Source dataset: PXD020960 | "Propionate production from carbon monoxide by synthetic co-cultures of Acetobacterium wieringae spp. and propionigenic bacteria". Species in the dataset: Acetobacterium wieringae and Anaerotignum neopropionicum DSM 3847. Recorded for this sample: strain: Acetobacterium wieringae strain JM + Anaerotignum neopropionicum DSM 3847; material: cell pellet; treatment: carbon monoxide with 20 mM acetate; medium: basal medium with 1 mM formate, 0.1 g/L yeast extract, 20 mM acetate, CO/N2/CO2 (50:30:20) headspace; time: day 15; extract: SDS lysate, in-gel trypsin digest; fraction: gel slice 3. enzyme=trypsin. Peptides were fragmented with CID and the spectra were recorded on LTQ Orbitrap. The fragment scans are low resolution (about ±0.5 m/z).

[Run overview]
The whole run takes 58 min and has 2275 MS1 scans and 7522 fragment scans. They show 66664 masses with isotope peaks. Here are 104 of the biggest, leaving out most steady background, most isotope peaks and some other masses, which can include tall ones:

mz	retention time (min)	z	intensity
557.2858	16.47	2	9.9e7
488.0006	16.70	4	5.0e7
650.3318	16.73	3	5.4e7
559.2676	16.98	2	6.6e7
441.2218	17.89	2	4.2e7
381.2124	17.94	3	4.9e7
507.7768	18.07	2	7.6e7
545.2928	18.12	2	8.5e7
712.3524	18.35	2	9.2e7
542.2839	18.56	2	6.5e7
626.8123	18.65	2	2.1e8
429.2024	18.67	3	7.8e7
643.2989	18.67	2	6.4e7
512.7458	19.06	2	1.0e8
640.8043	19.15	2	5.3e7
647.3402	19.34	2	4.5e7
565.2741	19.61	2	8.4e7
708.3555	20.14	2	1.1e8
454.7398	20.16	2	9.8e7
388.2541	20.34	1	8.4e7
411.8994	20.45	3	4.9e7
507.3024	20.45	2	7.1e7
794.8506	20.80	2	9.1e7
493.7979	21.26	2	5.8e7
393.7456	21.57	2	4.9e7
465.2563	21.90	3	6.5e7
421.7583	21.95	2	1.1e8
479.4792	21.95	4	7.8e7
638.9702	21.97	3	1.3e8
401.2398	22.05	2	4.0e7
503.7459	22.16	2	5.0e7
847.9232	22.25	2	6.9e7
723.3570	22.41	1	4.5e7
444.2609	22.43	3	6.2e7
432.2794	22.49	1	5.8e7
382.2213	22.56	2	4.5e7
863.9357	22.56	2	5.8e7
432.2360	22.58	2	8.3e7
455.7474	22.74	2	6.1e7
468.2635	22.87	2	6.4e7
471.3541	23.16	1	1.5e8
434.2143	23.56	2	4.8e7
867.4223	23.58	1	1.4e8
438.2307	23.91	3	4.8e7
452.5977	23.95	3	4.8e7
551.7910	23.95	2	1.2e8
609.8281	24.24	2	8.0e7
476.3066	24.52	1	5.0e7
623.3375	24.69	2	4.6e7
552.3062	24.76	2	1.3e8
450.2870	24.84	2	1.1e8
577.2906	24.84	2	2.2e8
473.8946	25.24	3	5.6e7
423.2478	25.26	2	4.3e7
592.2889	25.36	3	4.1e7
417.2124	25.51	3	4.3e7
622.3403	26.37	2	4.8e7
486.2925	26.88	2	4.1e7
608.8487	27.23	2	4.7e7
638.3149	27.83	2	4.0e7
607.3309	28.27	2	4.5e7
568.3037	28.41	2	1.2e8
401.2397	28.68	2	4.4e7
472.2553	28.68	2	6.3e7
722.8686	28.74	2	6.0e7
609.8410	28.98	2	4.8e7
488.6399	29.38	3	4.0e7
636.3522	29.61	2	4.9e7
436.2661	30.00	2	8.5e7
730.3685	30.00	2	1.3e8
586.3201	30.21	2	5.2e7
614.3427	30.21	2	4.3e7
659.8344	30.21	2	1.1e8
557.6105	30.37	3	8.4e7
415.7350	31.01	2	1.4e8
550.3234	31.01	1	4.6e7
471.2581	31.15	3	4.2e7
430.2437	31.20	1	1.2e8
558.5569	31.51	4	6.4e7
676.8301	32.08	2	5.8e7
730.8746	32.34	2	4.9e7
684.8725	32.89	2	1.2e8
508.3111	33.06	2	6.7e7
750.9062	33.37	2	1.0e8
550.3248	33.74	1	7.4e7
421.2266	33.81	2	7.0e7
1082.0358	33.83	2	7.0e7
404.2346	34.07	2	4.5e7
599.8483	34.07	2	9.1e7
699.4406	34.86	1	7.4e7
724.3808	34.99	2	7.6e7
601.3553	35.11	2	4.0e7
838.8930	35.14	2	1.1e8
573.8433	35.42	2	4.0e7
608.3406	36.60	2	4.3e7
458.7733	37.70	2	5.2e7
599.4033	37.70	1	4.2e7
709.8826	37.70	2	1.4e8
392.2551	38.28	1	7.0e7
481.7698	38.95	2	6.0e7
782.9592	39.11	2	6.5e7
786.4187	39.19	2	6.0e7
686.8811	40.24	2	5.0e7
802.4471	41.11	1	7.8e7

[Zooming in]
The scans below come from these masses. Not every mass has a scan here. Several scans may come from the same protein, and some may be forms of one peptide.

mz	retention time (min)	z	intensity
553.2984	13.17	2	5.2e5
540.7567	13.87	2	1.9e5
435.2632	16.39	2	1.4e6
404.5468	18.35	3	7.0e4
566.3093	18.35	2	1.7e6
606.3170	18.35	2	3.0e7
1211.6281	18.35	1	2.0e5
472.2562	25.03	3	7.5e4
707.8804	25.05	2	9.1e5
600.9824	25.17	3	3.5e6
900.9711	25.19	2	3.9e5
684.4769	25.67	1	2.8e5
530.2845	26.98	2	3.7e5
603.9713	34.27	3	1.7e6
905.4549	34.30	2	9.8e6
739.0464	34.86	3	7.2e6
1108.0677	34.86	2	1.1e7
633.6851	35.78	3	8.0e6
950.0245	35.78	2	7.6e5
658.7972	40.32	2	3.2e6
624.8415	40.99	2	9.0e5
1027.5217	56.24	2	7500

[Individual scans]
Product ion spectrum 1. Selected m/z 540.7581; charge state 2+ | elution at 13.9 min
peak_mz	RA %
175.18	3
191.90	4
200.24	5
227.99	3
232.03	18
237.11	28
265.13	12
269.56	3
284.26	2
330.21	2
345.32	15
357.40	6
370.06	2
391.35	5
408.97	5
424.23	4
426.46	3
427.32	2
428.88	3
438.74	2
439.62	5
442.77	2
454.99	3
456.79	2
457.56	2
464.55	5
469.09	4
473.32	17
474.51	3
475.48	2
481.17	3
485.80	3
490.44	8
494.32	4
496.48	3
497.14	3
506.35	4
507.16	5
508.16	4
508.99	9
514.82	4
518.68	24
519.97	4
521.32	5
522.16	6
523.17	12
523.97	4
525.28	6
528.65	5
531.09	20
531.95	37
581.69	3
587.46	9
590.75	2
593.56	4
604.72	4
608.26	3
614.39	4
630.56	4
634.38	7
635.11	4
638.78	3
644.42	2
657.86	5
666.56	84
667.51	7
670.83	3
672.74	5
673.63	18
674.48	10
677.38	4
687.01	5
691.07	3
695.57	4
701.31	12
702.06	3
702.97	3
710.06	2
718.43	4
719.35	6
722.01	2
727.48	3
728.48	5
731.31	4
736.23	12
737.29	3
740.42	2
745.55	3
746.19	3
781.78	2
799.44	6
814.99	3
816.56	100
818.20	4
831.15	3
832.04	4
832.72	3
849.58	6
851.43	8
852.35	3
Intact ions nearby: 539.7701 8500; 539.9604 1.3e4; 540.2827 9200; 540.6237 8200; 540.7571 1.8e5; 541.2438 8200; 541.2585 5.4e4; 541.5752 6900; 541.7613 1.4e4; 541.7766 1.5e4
Peak annotations: [(175.18, "y1"), (232.03, "y2"), (237.11, "a2"), (265.13, "b2"), (345.32, "y3"), (473.32, "y4"), (474.51, "y4 isotope"), (494.32, "b4"), (531.95, "parent-H2O(2+)"), (587.46, "y5"), (608.26, "b5"), (701.31, "y6"), (736.23, "b6"), (737.29, "b6 isotope"), (816.56, "y7")]
Assignment: TYDNNQIGR, 99%
Source protein: Choloylglycine hydrolase family protein (LNN31_17320, A0ABY6HDZ3, Acetobacterium wieringae)

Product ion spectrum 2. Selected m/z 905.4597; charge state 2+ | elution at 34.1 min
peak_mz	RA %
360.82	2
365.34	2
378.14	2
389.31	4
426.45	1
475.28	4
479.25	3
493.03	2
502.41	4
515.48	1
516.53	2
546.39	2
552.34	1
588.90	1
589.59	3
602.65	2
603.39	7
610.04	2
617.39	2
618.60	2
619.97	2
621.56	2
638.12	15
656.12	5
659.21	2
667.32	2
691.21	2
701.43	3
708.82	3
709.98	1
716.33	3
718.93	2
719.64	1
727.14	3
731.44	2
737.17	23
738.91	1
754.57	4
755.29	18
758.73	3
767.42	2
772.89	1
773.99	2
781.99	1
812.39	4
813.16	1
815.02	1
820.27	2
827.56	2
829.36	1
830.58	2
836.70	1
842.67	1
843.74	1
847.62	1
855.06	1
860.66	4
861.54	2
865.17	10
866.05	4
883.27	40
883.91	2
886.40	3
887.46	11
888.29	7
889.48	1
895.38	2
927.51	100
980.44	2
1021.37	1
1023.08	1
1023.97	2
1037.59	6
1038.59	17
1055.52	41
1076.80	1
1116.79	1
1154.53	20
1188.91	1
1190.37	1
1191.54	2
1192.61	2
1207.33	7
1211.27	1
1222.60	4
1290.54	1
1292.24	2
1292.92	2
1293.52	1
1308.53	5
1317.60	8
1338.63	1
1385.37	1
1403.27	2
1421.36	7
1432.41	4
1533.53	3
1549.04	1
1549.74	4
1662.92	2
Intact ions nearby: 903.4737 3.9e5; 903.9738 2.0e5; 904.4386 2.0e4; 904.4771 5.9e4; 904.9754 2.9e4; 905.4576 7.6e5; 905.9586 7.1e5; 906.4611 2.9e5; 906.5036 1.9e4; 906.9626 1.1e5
Peak annotations: [(378.14, "b3"), (389.31, "y3"), (475.28, "b4-H2O"), (502.41, "y4"), (603.39, "y5"), (638.12, "b5-H2O"), (656.12, "b5"), (716.33, "y6"), (727.14, "a6"), (737.17, "b6-H2O"), (755.29, "b6"), (767.42, "y13(2+)"), (812.39, "y7-H2O"), (830.58, "y7"), (865.17, "b7-H2O"), (866.05, "b7-H2O isotope"), (883.27, "b7"), (927.51, "y8"), (980.44, "b8"), (1037.59, "y9-H2O"), (1038.59, "y9-NH3"), (1055.52, "y9"), (1154.53, "y10"), (1207.33, "b10"), (1308.53, "b11"), (1317.60, "y11"), (1533.53, "y13"), (1549.74, "b13")]
Assignment: EFTDYVQPNLTLQNK, 99%
Source protein: Lipoprotein (FXB42_04665, A0A5D0WT83, Acetobacterium wieringae)

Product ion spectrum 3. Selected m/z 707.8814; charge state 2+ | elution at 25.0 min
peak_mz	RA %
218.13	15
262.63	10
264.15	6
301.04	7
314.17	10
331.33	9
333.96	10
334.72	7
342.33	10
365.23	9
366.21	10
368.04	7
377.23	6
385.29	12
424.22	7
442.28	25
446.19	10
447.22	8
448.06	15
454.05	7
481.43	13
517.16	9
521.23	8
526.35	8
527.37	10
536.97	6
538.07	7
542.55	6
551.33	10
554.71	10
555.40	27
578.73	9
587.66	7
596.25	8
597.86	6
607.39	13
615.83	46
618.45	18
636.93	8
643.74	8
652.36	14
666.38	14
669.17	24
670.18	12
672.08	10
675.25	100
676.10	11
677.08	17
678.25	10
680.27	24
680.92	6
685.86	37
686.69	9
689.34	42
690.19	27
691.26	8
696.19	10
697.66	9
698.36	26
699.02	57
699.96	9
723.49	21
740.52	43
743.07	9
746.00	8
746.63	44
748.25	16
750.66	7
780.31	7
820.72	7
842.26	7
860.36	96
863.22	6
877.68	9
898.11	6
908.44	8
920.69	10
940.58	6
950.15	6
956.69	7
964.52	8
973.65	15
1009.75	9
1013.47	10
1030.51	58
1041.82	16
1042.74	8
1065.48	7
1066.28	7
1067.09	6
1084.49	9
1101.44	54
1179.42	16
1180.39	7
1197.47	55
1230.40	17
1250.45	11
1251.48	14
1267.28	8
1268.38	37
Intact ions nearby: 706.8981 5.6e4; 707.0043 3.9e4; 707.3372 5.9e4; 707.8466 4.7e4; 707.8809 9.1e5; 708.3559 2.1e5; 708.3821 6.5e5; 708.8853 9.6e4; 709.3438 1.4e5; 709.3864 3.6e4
Peak annotations: [(218.13, "y2"), (314.17, "b3"), (331.33, "y3"), (385.29, "b4 or y4-NH3"), (424.22, "b5-H2O"), (442.28, "b5"), (517.16, "y5"), (527.37, "a6"), (551.33, "y12(2+)"), (555.40, "b6"), (615.83, "y13(2+)"), (618.45, "y6"), (669.17, "b7"), (670.18, "b7 isotope"), (675.25, "y7"), (676.10, "y7 isotope"), (699.02, "parent-H2O(2+)"), (740.52, "b8"), (746.63, "y8"), (780.31, "b9-NH3"), (842.26, "y9-H2O"), (860.36, "y9"), (973.65, "y10"), (1013.47, "b11"), (1030.51, "y11"), (1084.49, "b12"), (1101.44, "y12"), (1197.47, "b13"), (1230.40, "y13"), (1251.48, "b14-NH3"), (1268.38, "b14")]
Assignment: AIEAGLNAGTDAIAK, 99%
Source protein: Lipoprotein (FXB42_04665, A0A5D0WT83, Acetobacterium wieringae)

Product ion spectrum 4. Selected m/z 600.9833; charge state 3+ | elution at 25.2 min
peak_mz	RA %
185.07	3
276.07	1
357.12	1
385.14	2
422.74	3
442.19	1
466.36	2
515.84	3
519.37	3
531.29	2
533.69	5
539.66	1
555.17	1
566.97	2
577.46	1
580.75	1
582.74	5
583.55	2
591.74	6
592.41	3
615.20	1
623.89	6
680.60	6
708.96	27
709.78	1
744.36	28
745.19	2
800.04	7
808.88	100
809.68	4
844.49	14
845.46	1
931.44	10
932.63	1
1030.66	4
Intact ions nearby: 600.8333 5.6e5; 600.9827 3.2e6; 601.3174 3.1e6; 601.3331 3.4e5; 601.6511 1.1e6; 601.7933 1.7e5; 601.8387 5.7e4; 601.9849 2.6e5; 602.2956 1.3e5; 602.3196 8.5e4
Peak annotations: [(185.07, "b2"), (531.29, "y10(2+)"), (566.97, "y11(2+)"), (623.89, "y12(2+)"), (680.60, "y13(2+)"), (708.96, "y14(2+)"), (744.36, "y15(2+)"), (800.04, "y16-H2O(2+)"), (808.88, "y16(2+)")]
Assignment: AIEAGLNAGTDAIAKEEK, 99%
Source protein: Lipoprotein (FXB42_04665, A0A5D0WT83, Acetobacterium wieringae)

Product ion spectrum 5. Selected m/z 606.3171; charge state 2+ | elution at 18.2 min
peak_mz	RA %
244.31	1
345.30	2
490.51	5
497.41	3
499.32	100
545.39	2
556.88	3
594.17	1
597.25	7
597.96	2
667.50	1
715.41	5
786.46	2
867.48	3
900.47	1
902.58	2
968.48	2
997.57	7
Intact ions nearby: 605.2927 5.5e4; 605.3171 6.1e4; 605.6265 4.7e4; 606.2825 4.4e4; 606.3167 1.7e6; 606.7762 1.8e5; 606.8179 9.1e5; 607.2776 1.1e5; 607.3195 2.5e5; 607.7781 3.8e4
Peak annotations: [(244.31, "y2"), (345.30, "y3"), (490.51, "y10-H2O(2+)"), (497.41, "b5"), (499.32, "y10(2+)"), (545.39, "y5"), (556.88, "y11(2+)"), (597.25, "parent-H2O(2+)"), (715.41, "y7"), (786.46, "y8"), (867.48, "b9"), (968.48, "b10"), (997.57, "y10")]
Assignment: VDPNAGLEATPK, 99%
Source protein: Lipoprotein (FXB42_04665, A0A5D0WT83, Acetobacterium wieringae)

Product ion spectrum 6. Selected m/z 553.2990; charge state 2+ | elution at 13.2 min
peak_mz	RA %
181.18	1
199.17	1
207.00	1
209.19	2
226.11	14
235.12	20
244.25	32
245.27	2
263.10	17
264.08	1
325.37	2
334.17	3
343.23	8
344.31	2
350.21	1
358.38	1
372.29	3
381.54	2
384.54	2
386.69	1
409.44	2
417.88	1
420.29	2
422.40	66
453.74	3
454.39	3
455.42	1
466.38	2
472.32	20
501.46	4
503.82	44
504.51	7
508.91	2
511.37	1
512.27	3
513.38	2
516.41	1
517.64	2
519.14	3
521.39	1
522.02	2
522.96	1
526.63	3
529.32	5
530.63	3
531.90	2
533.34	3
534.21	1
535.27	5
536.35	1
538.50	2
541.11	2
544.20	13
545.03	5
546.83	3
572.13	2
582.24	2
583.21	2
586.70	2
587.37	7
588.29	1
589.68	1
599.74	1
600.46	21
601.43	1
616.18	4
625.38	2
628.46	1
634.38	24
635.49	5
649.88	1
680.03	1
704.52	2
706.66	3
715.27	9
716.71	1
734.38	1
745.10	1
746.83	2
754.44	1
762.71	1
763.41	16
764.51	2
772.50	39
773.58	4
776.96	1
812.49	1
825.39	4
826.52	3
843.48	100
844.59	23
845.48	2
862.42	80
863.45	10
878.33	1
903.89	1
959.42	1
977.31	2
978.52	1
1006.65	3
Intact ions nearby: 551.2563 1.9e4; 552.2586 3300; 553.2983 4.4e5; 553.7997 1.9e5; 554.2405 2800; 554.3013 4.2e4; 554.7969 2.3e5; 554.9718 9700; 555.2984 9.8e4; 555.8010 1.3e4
Peak annotations: [(226.11, "y2-H2O"), (235.12, "a2"), (244.25, "y2"), (263.10, "b2"), (334.17, "b3"), (343.23, "y3"), (422.40, "y8(2+)"), (454.39, "y4-H2O"), (472.32, "y4"), (501.46, "b5-H2O"), (503.82, "y9(2+)"), (544.20, "parent-H2O(2+)"), (587.37, "y5"), (588.29, "y5 isotope"), (634.38, "b6"), (635.49, "b6 isotope"), (715.27, "y6"), (763.41, "b7"), (764.51, "b7 isotope"), (772.50, "y7"), (773.58, "y7 isotope"), (843.48, "y8"), (844.59, "y8 isotope"), (862.42, "b8"), (863.45, "b8 isotope"), (1006.65, "y9")]
Assignment: VYAGKDEVPK, 99%
Source protein: Small ribosomal subunit protein uS8 (rpsH, A0A1F2PKB0, Acetobacterium wieringae)

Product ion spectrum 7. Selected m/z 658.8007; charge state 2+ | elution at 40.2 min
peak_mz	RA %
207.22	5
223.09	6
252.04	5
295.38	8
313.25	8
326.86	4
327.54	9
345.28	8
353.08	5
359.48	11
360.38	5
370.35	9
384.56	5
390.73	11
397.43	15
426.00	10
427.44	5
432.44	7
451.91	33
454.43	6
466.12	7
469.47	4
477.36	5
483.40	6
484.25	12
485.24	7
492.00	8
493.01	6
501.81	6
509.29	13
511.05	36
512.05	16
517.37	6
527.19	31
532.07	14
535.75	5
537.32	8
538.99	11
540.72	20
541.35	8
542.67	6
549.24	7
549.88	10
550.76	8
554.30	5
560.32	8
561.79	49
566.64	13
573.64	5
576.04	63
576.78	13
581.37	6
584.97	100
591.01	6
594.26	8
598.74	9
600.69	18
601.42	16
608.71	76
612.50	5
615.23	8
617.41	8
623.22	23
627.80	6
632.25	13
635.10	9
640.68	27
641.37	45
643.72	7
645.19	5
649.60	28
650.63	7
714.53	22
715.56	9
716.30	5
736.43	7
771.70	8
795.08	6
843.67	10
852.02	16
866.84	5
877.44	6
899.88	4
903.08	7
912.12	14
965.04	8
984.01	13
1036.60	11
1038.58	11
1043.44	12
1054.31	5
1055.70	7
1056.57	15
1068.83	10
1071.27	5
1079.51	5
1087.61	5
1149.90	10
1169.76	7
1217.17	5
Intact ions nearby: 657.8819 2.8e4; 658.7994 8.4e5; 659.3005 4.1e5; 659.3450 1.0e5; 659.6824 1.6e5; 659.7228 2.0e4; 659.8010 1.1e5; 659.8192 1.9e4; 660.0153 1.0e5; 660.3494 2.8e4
Peak annotations: none
Assignment: not identified

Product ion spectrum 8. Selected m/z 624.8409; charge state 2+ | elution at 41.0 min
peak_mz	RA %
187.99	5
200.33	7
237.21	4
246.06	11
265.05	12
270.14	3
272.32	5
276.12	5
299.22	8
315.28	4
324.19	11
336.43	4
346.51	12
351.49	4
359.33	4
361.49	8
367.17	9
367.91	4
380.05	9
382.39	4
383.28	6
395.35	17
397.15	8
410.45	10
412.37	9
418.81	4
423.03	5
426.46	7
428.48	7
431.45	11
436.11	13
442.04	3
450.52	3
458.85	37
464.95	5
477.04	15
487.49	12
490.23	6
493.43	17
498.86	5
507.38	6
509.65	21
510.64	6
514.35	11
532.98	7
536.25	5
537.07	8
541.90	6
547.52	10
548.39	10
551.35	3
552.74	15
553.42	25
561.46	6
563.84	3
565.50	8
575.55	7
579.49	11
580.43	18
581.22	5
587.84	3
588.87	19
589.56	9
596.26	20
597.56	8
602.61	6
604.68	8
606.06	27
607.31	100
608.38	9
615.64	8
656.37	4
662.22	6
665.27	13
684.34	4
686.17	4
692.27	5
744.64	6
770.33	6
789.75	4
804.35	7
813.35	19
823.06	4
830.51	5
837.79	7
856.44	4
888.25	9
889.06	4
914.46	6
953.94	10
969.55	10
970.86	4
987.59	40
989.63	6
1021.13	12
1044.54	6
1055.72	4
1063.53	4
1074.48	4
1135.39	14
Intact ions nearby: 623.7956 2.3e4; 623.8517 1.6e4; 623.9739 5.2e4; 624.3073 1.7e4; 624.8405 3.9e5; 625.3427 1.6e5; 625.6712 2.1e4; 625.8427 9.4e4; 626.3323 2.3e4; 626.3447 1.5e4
Peak annotations: [(324.19, "b3-NH3"), (395.35, "b4-NH3"), (412.37, "b4"), (615.64, "parent-H2O(2+)"), (888.25, "b8"), (889.06, "b8 isotope"), (969.55, "b9-H2O"), (987.59, "b9"), (1044.54, "b10"), (1135.39, "y10")]
Assignment: INLAPHEIVGW, 95%
Source protein: Choloylglycine hydrolase family protein (LNN31_17320, A0ABY6HDZ3, Acetobacterium wieringae)

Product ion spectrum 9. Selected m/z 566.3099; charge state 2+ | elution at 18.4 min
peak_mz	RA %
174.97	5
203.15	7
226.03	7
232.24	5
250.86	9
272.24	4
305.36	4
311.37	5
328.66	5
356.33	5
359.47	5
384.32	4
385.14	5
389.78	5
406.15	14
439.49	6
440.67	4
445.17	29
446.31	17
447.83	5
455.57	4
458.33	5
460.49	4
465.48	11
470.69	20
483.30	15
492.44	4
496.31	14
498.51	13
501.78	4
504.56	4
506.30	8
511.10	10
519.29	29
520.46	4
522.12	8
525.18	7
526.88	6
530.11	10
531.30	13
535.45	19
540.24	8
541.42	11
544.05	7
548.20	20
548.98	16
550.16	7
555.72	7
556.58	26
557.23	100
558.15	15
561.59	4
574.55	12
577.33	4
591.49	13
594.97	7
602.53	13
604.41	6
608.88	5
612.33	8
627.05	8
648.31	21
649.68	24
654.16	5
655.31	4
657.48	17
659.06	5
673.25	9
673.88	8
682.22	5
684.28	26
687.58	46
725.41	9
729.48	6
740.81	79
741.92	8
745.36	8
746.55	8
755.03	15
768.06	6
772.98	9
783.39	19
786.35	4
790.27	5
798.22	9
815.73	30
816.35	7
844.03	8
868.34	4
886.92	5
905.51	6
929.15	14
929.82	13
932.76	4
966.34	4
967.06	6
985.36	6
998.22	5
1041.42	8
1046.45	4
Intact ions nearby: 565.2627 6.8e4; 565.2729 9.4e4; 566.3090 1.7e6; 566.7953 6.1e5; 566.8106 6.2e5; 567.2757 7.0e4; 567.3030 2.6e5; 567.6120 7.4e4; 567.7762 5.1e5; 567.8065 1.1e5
Peak annotations: [(203.15, "b2"), (359.47, "y3"), (445.17, "b4"), (460.49, "y4"), (465.48, "y8(2+)"), (540.24, "b5-H2O"), (541.42, "b5-NH3"), (557.23, "parent-H2O(2+)"), (574.55, "y5"), (687.58, "y6"), (815.73, "y7")]
Assignment: TTNQINTLAR, 99%
Source protein: Choloylglycine hydrolase family protein (LNN31_17320, A0ABY6HDZ3, Acetobacterium wieringae)

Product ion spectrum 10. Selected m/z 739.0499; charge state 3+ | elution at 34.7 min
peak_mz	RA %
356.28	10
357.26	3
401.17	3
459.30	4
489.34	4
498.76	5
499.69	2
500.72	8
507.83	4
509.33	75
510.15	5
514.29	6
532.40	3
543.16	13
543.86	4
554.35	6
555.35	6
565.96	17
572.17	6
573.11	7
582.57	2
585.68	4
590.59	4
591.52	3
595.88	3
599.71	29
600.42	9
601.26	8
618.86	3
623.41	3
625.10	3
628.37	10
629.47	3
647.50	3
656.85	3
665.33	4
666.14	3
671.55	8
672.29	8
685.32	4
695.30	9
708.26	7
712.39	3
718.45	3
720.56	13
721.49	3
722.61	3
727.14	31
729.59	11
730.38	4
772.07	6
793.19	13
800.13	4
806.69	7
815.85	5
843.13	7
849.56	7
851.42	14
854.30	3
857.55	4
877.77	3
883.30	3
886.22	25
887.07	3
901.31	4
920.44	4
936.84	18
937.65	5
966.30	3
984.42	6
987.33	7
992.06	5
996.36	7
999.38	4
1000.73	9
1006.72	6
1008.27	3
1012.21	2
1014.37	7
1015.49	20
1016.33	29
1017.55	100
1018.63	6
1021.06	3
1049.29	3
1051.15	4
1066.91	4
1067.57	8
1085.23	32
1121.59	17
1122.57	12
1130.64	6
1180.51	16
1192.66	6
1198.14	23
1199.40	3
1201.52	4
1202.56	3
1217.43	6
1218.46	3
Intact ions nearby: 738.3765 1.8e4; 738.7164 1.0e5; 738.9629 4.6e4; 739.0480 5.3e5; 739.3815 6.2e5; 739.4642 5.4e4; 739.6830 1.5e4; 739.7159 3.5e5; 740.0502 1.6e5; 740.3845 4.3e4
Peak annotations: [(401.17, "b4"), (489.34, "y4"), (509.33, "y9(2+)"), (514.29, "b5"), (543.16, "b12(2+)"), (565.96, "y10(2+)"), (599.71, "b13(2+)"), (672.29, "b7"), (729.59, "b8"), (851.42, "y17(2+)"), (920.44, "y8"), (1017.55, "y9"), (1018.63, "y9 isotope"), (1067.57, "b12-H2O"), (1130.64, "y10"), (1201.52, "y11"), (1202.56, "y11 isotope")]
Assignment: TLDAIASGATIAIPNDTTNEAR, 99%
Source protein: Lipoprotein (FXB42_04665, A0A5D0WT83, Acetobacterium wieringae)

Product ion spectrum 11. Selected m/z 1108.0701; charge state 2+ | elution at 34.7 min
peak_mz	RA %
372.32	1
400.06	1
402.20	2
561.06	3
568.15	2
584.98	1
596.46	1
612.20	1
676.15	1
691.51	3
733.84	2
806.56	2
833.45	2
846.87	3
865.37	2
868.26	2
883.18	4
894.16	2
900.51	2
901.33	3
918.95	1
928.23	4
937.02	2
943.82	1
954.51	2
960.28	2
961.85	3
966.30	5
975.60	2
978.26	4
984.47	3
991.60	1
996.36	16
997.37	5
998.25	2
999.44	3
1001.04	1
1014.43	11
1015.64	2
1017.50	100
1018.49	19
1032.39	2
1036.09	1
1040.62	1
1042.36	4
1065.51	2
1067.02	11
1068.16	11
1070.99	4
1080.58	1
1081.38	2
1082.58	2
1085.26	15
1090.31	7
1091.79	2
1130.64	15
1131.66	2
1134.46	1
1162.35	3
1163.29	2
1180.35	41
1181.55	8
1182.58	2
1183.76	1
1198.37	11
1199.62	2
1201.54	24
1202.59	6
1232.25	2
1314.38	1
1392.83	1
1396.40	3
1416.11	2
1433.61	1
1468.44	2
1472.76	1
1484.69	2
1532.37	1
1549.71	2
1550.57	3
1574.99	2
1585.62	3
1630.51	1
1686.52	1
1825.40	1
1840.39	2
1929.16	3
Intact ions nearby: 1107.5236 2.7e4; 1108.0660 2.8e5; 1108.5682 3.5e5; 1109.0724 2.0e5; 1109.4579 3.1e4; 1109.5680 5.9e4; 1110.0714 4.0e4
Same neutral mass as scan 10, at another charge and at about the same time. Recurring here: scan 10's y9, y10 and y11.
Peak annotations: [(691.51, "y6"), (806.56, "y7"), (901.33, "b10"), (996.36, "b11-H2O"), (997.37, "b11-H2O isotope"), (999.44, "y9-H2O"), (1014.43, "b11"), (1017.50, "y9"), (1018.49, "y9 isotope"), (1085.26, "b12"), (1130.64, "y10"), (1131.66, "y10 isotope"), (1198.37, "b13"), (1201.54, "y11"), (1202.59, "y11 isotope")]
Assignment: TLDAIASGATIAIPNDTTNEAR, 90%
Source protein: Lipoprotein (FXB42_04665, A0A5D0WT83, Acetobacterium wieringae)

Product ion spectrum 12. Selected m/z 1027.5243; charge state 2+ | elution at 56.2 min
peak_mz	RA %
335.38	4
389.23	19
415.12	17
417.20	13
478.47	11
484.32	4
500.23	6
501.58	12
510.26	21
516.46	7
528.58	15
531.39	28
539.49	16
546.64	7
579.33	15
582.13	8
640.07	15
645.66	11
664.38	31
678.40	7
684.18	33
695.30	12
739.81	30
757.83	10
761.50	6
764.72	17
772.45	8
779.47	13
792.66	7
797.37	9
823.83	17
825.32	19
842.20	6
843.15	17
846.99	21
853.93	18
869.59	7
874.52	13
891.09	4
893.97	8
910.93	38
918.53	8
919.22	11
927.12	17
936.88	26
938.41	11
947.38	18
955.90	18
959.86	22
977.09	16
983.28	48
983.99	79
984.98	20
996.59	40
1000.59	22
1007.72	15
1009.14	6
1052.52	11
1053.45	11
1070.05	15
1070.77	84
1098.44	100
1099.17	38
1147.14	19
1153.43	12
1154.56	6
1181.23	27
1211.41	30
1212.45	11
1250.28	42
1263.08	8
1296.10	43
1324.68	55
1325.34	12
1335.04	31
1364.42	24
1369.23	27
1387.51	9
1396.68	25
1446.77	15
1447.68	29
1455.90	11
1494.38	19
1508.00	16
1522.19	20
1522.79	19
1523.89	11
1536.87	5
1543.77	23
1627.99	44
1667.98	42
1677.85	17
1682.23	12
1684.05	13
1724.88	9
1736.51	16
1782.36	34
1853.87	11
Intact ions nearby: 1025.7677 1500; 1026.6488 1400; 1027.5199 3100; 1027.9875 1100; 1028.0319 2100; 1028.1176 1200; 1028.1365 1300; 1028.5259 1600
Peak annotations: [(531.39, "y4"), (582.13, "b5"), (842.20, "b7"), (869.59, "y7-NH3"), (983.28, "y8"), (1052.52, "b9-H2O"), (1098.44, "y9"), (1211.41, "y10"), (1212.45, "y10 isotope"), (1324.68, "y11"), (1522.79, "b13"), (1523.89, "b13 isotope")]
Assignment: TM(+15.99)DFAFLLDPELIC(+57.02)VPR picked at isotope +1, 60%
Source protein: Choloylglycine hydrolase family protein (LNN31_17320, A0ABY6HDZ3, Acetobacterium wieringae), if the peptide is right

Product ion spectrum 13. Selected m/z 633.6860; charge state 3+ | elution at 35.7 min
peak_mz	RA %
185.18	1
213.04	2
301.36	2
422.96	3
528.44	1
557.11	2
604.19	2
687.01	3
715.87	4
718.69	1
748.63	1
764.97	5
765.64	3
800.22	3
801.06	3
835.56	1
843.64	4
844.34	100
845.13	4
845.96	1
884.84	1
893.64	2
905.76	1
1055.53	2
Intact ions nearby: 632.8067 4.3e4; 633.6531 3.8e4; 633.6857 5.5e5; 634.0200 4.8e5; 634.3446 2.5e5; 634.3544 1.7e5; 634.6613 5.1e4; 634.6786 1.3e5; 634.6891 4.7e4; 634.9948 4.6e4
Peak annotations: [(213.04, "b2"), (422.96, "y8(2+)"), (687.01, "y12(2+)"), (764.97, "y14(2+)"), (844.34, "y8"), (893.64, "y17(2+)"), (1055.53, "b10")]
Assignment: LVSAGVVHYEPLGLYPGK, 90%
Source protein: Lipoprotein (FXB42_04665, A0A5D0WT83, Acetobacterium wieringae)

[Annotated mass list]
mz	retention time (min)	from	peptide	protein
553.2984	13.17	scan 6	VYAGKDEVPK	rpsH
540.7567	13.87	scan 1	TYDNNQIGR	Choloylglycine hydrolase family protein (A0ABY6HDZ3)
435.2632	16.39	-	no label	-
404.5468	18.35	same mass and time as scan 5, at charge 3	VDPNAGLEATPK	Lipoprotein (A0A5D0WT83)
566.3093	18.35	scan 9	TTNQINTLAR	Choloylglycine hydrolase family protein (A0ABY6HDZ3)
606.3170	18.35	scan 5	VDPNAGLEATPK	Lipoprotein (A0A5D0WT83)
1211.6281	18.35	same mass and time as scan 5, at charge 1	VDPNAGLEATPK	Lipoprotein (A0A5D0WT83)
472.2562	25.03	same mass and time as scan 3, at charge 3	AIEAGLNAGTDAIAK	Lipoprotein (A0A5D0WT83)
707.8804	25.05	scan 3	AIEAGLNAGTDAIAK	Lipoprotein (A0A5D0WT83)
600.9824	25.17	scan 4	AIEAGLNAGTDAIAKEEK	Lipoprotein (A0A5D0WT83)
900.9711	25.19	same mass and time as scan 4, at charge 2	AIEAGLNAGTDAIAKEEK	Lipoprotein (A0A5D0WT83)
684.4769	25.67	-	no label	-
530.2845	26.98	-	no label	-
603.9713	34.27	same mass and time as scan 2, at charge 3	EFTDYVQPNLTLQNK	Lipoprotein (A0A5D0WT83)
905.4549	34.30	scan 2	EFTDYVQPNLTLQNK	Lipoprotein (A0A5D0WT83)
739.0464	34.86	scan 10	TLDAIASGATIAIPNDTTNEAR	Lipoprotein (A0A5D0WT83)
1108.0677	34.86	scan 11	TLDAIASGATIAIPNDTTNEAR	Lipoprotein (A0A5D0WT83)
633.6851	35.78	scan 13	LVSAGVVHYEPLGLYPGK	Lipoprotein (A0A5D0WT83)
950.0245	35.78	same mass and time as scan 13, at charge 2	LVSAGVVHYEPLGLYPGK	Lipoprotein (A0A5D0WT83)
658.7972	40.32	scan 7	no label	-
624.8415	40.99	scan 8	INLAPHEIVGW	Choloylglycine hydrolase family protein (A0ABY6HDZ3)
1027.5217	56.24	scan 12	TM(+15.99)DFAFLLDPELIC(+57.02)VPR picked at isotope +1 (uncertain)	Choloylglycine hydrolase family protein (A0ABY6HDZ3), if the peptide is right

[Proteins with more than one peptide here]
- Scans 1, 8 and 9: 3 peptides of Choloylglycine hydrolase family protein (LNN31_17320, A0ABY6HDZ3, Acetobacterium wieringae). These scans cover residues 9-18, 97-107 and 291-299 of its 327 residues. Scan 12 may belong here too.
- Scans 2, 3, 4, 5, 10, 11 and 13: 6 peptides of Lipoprotein (FXB42_04665, A0A5D0WT83, Acetobacterium wieringae). These scans cover residues 62-76, 100-117, 120-141, 154-165 and 201-218 of its 270 residues.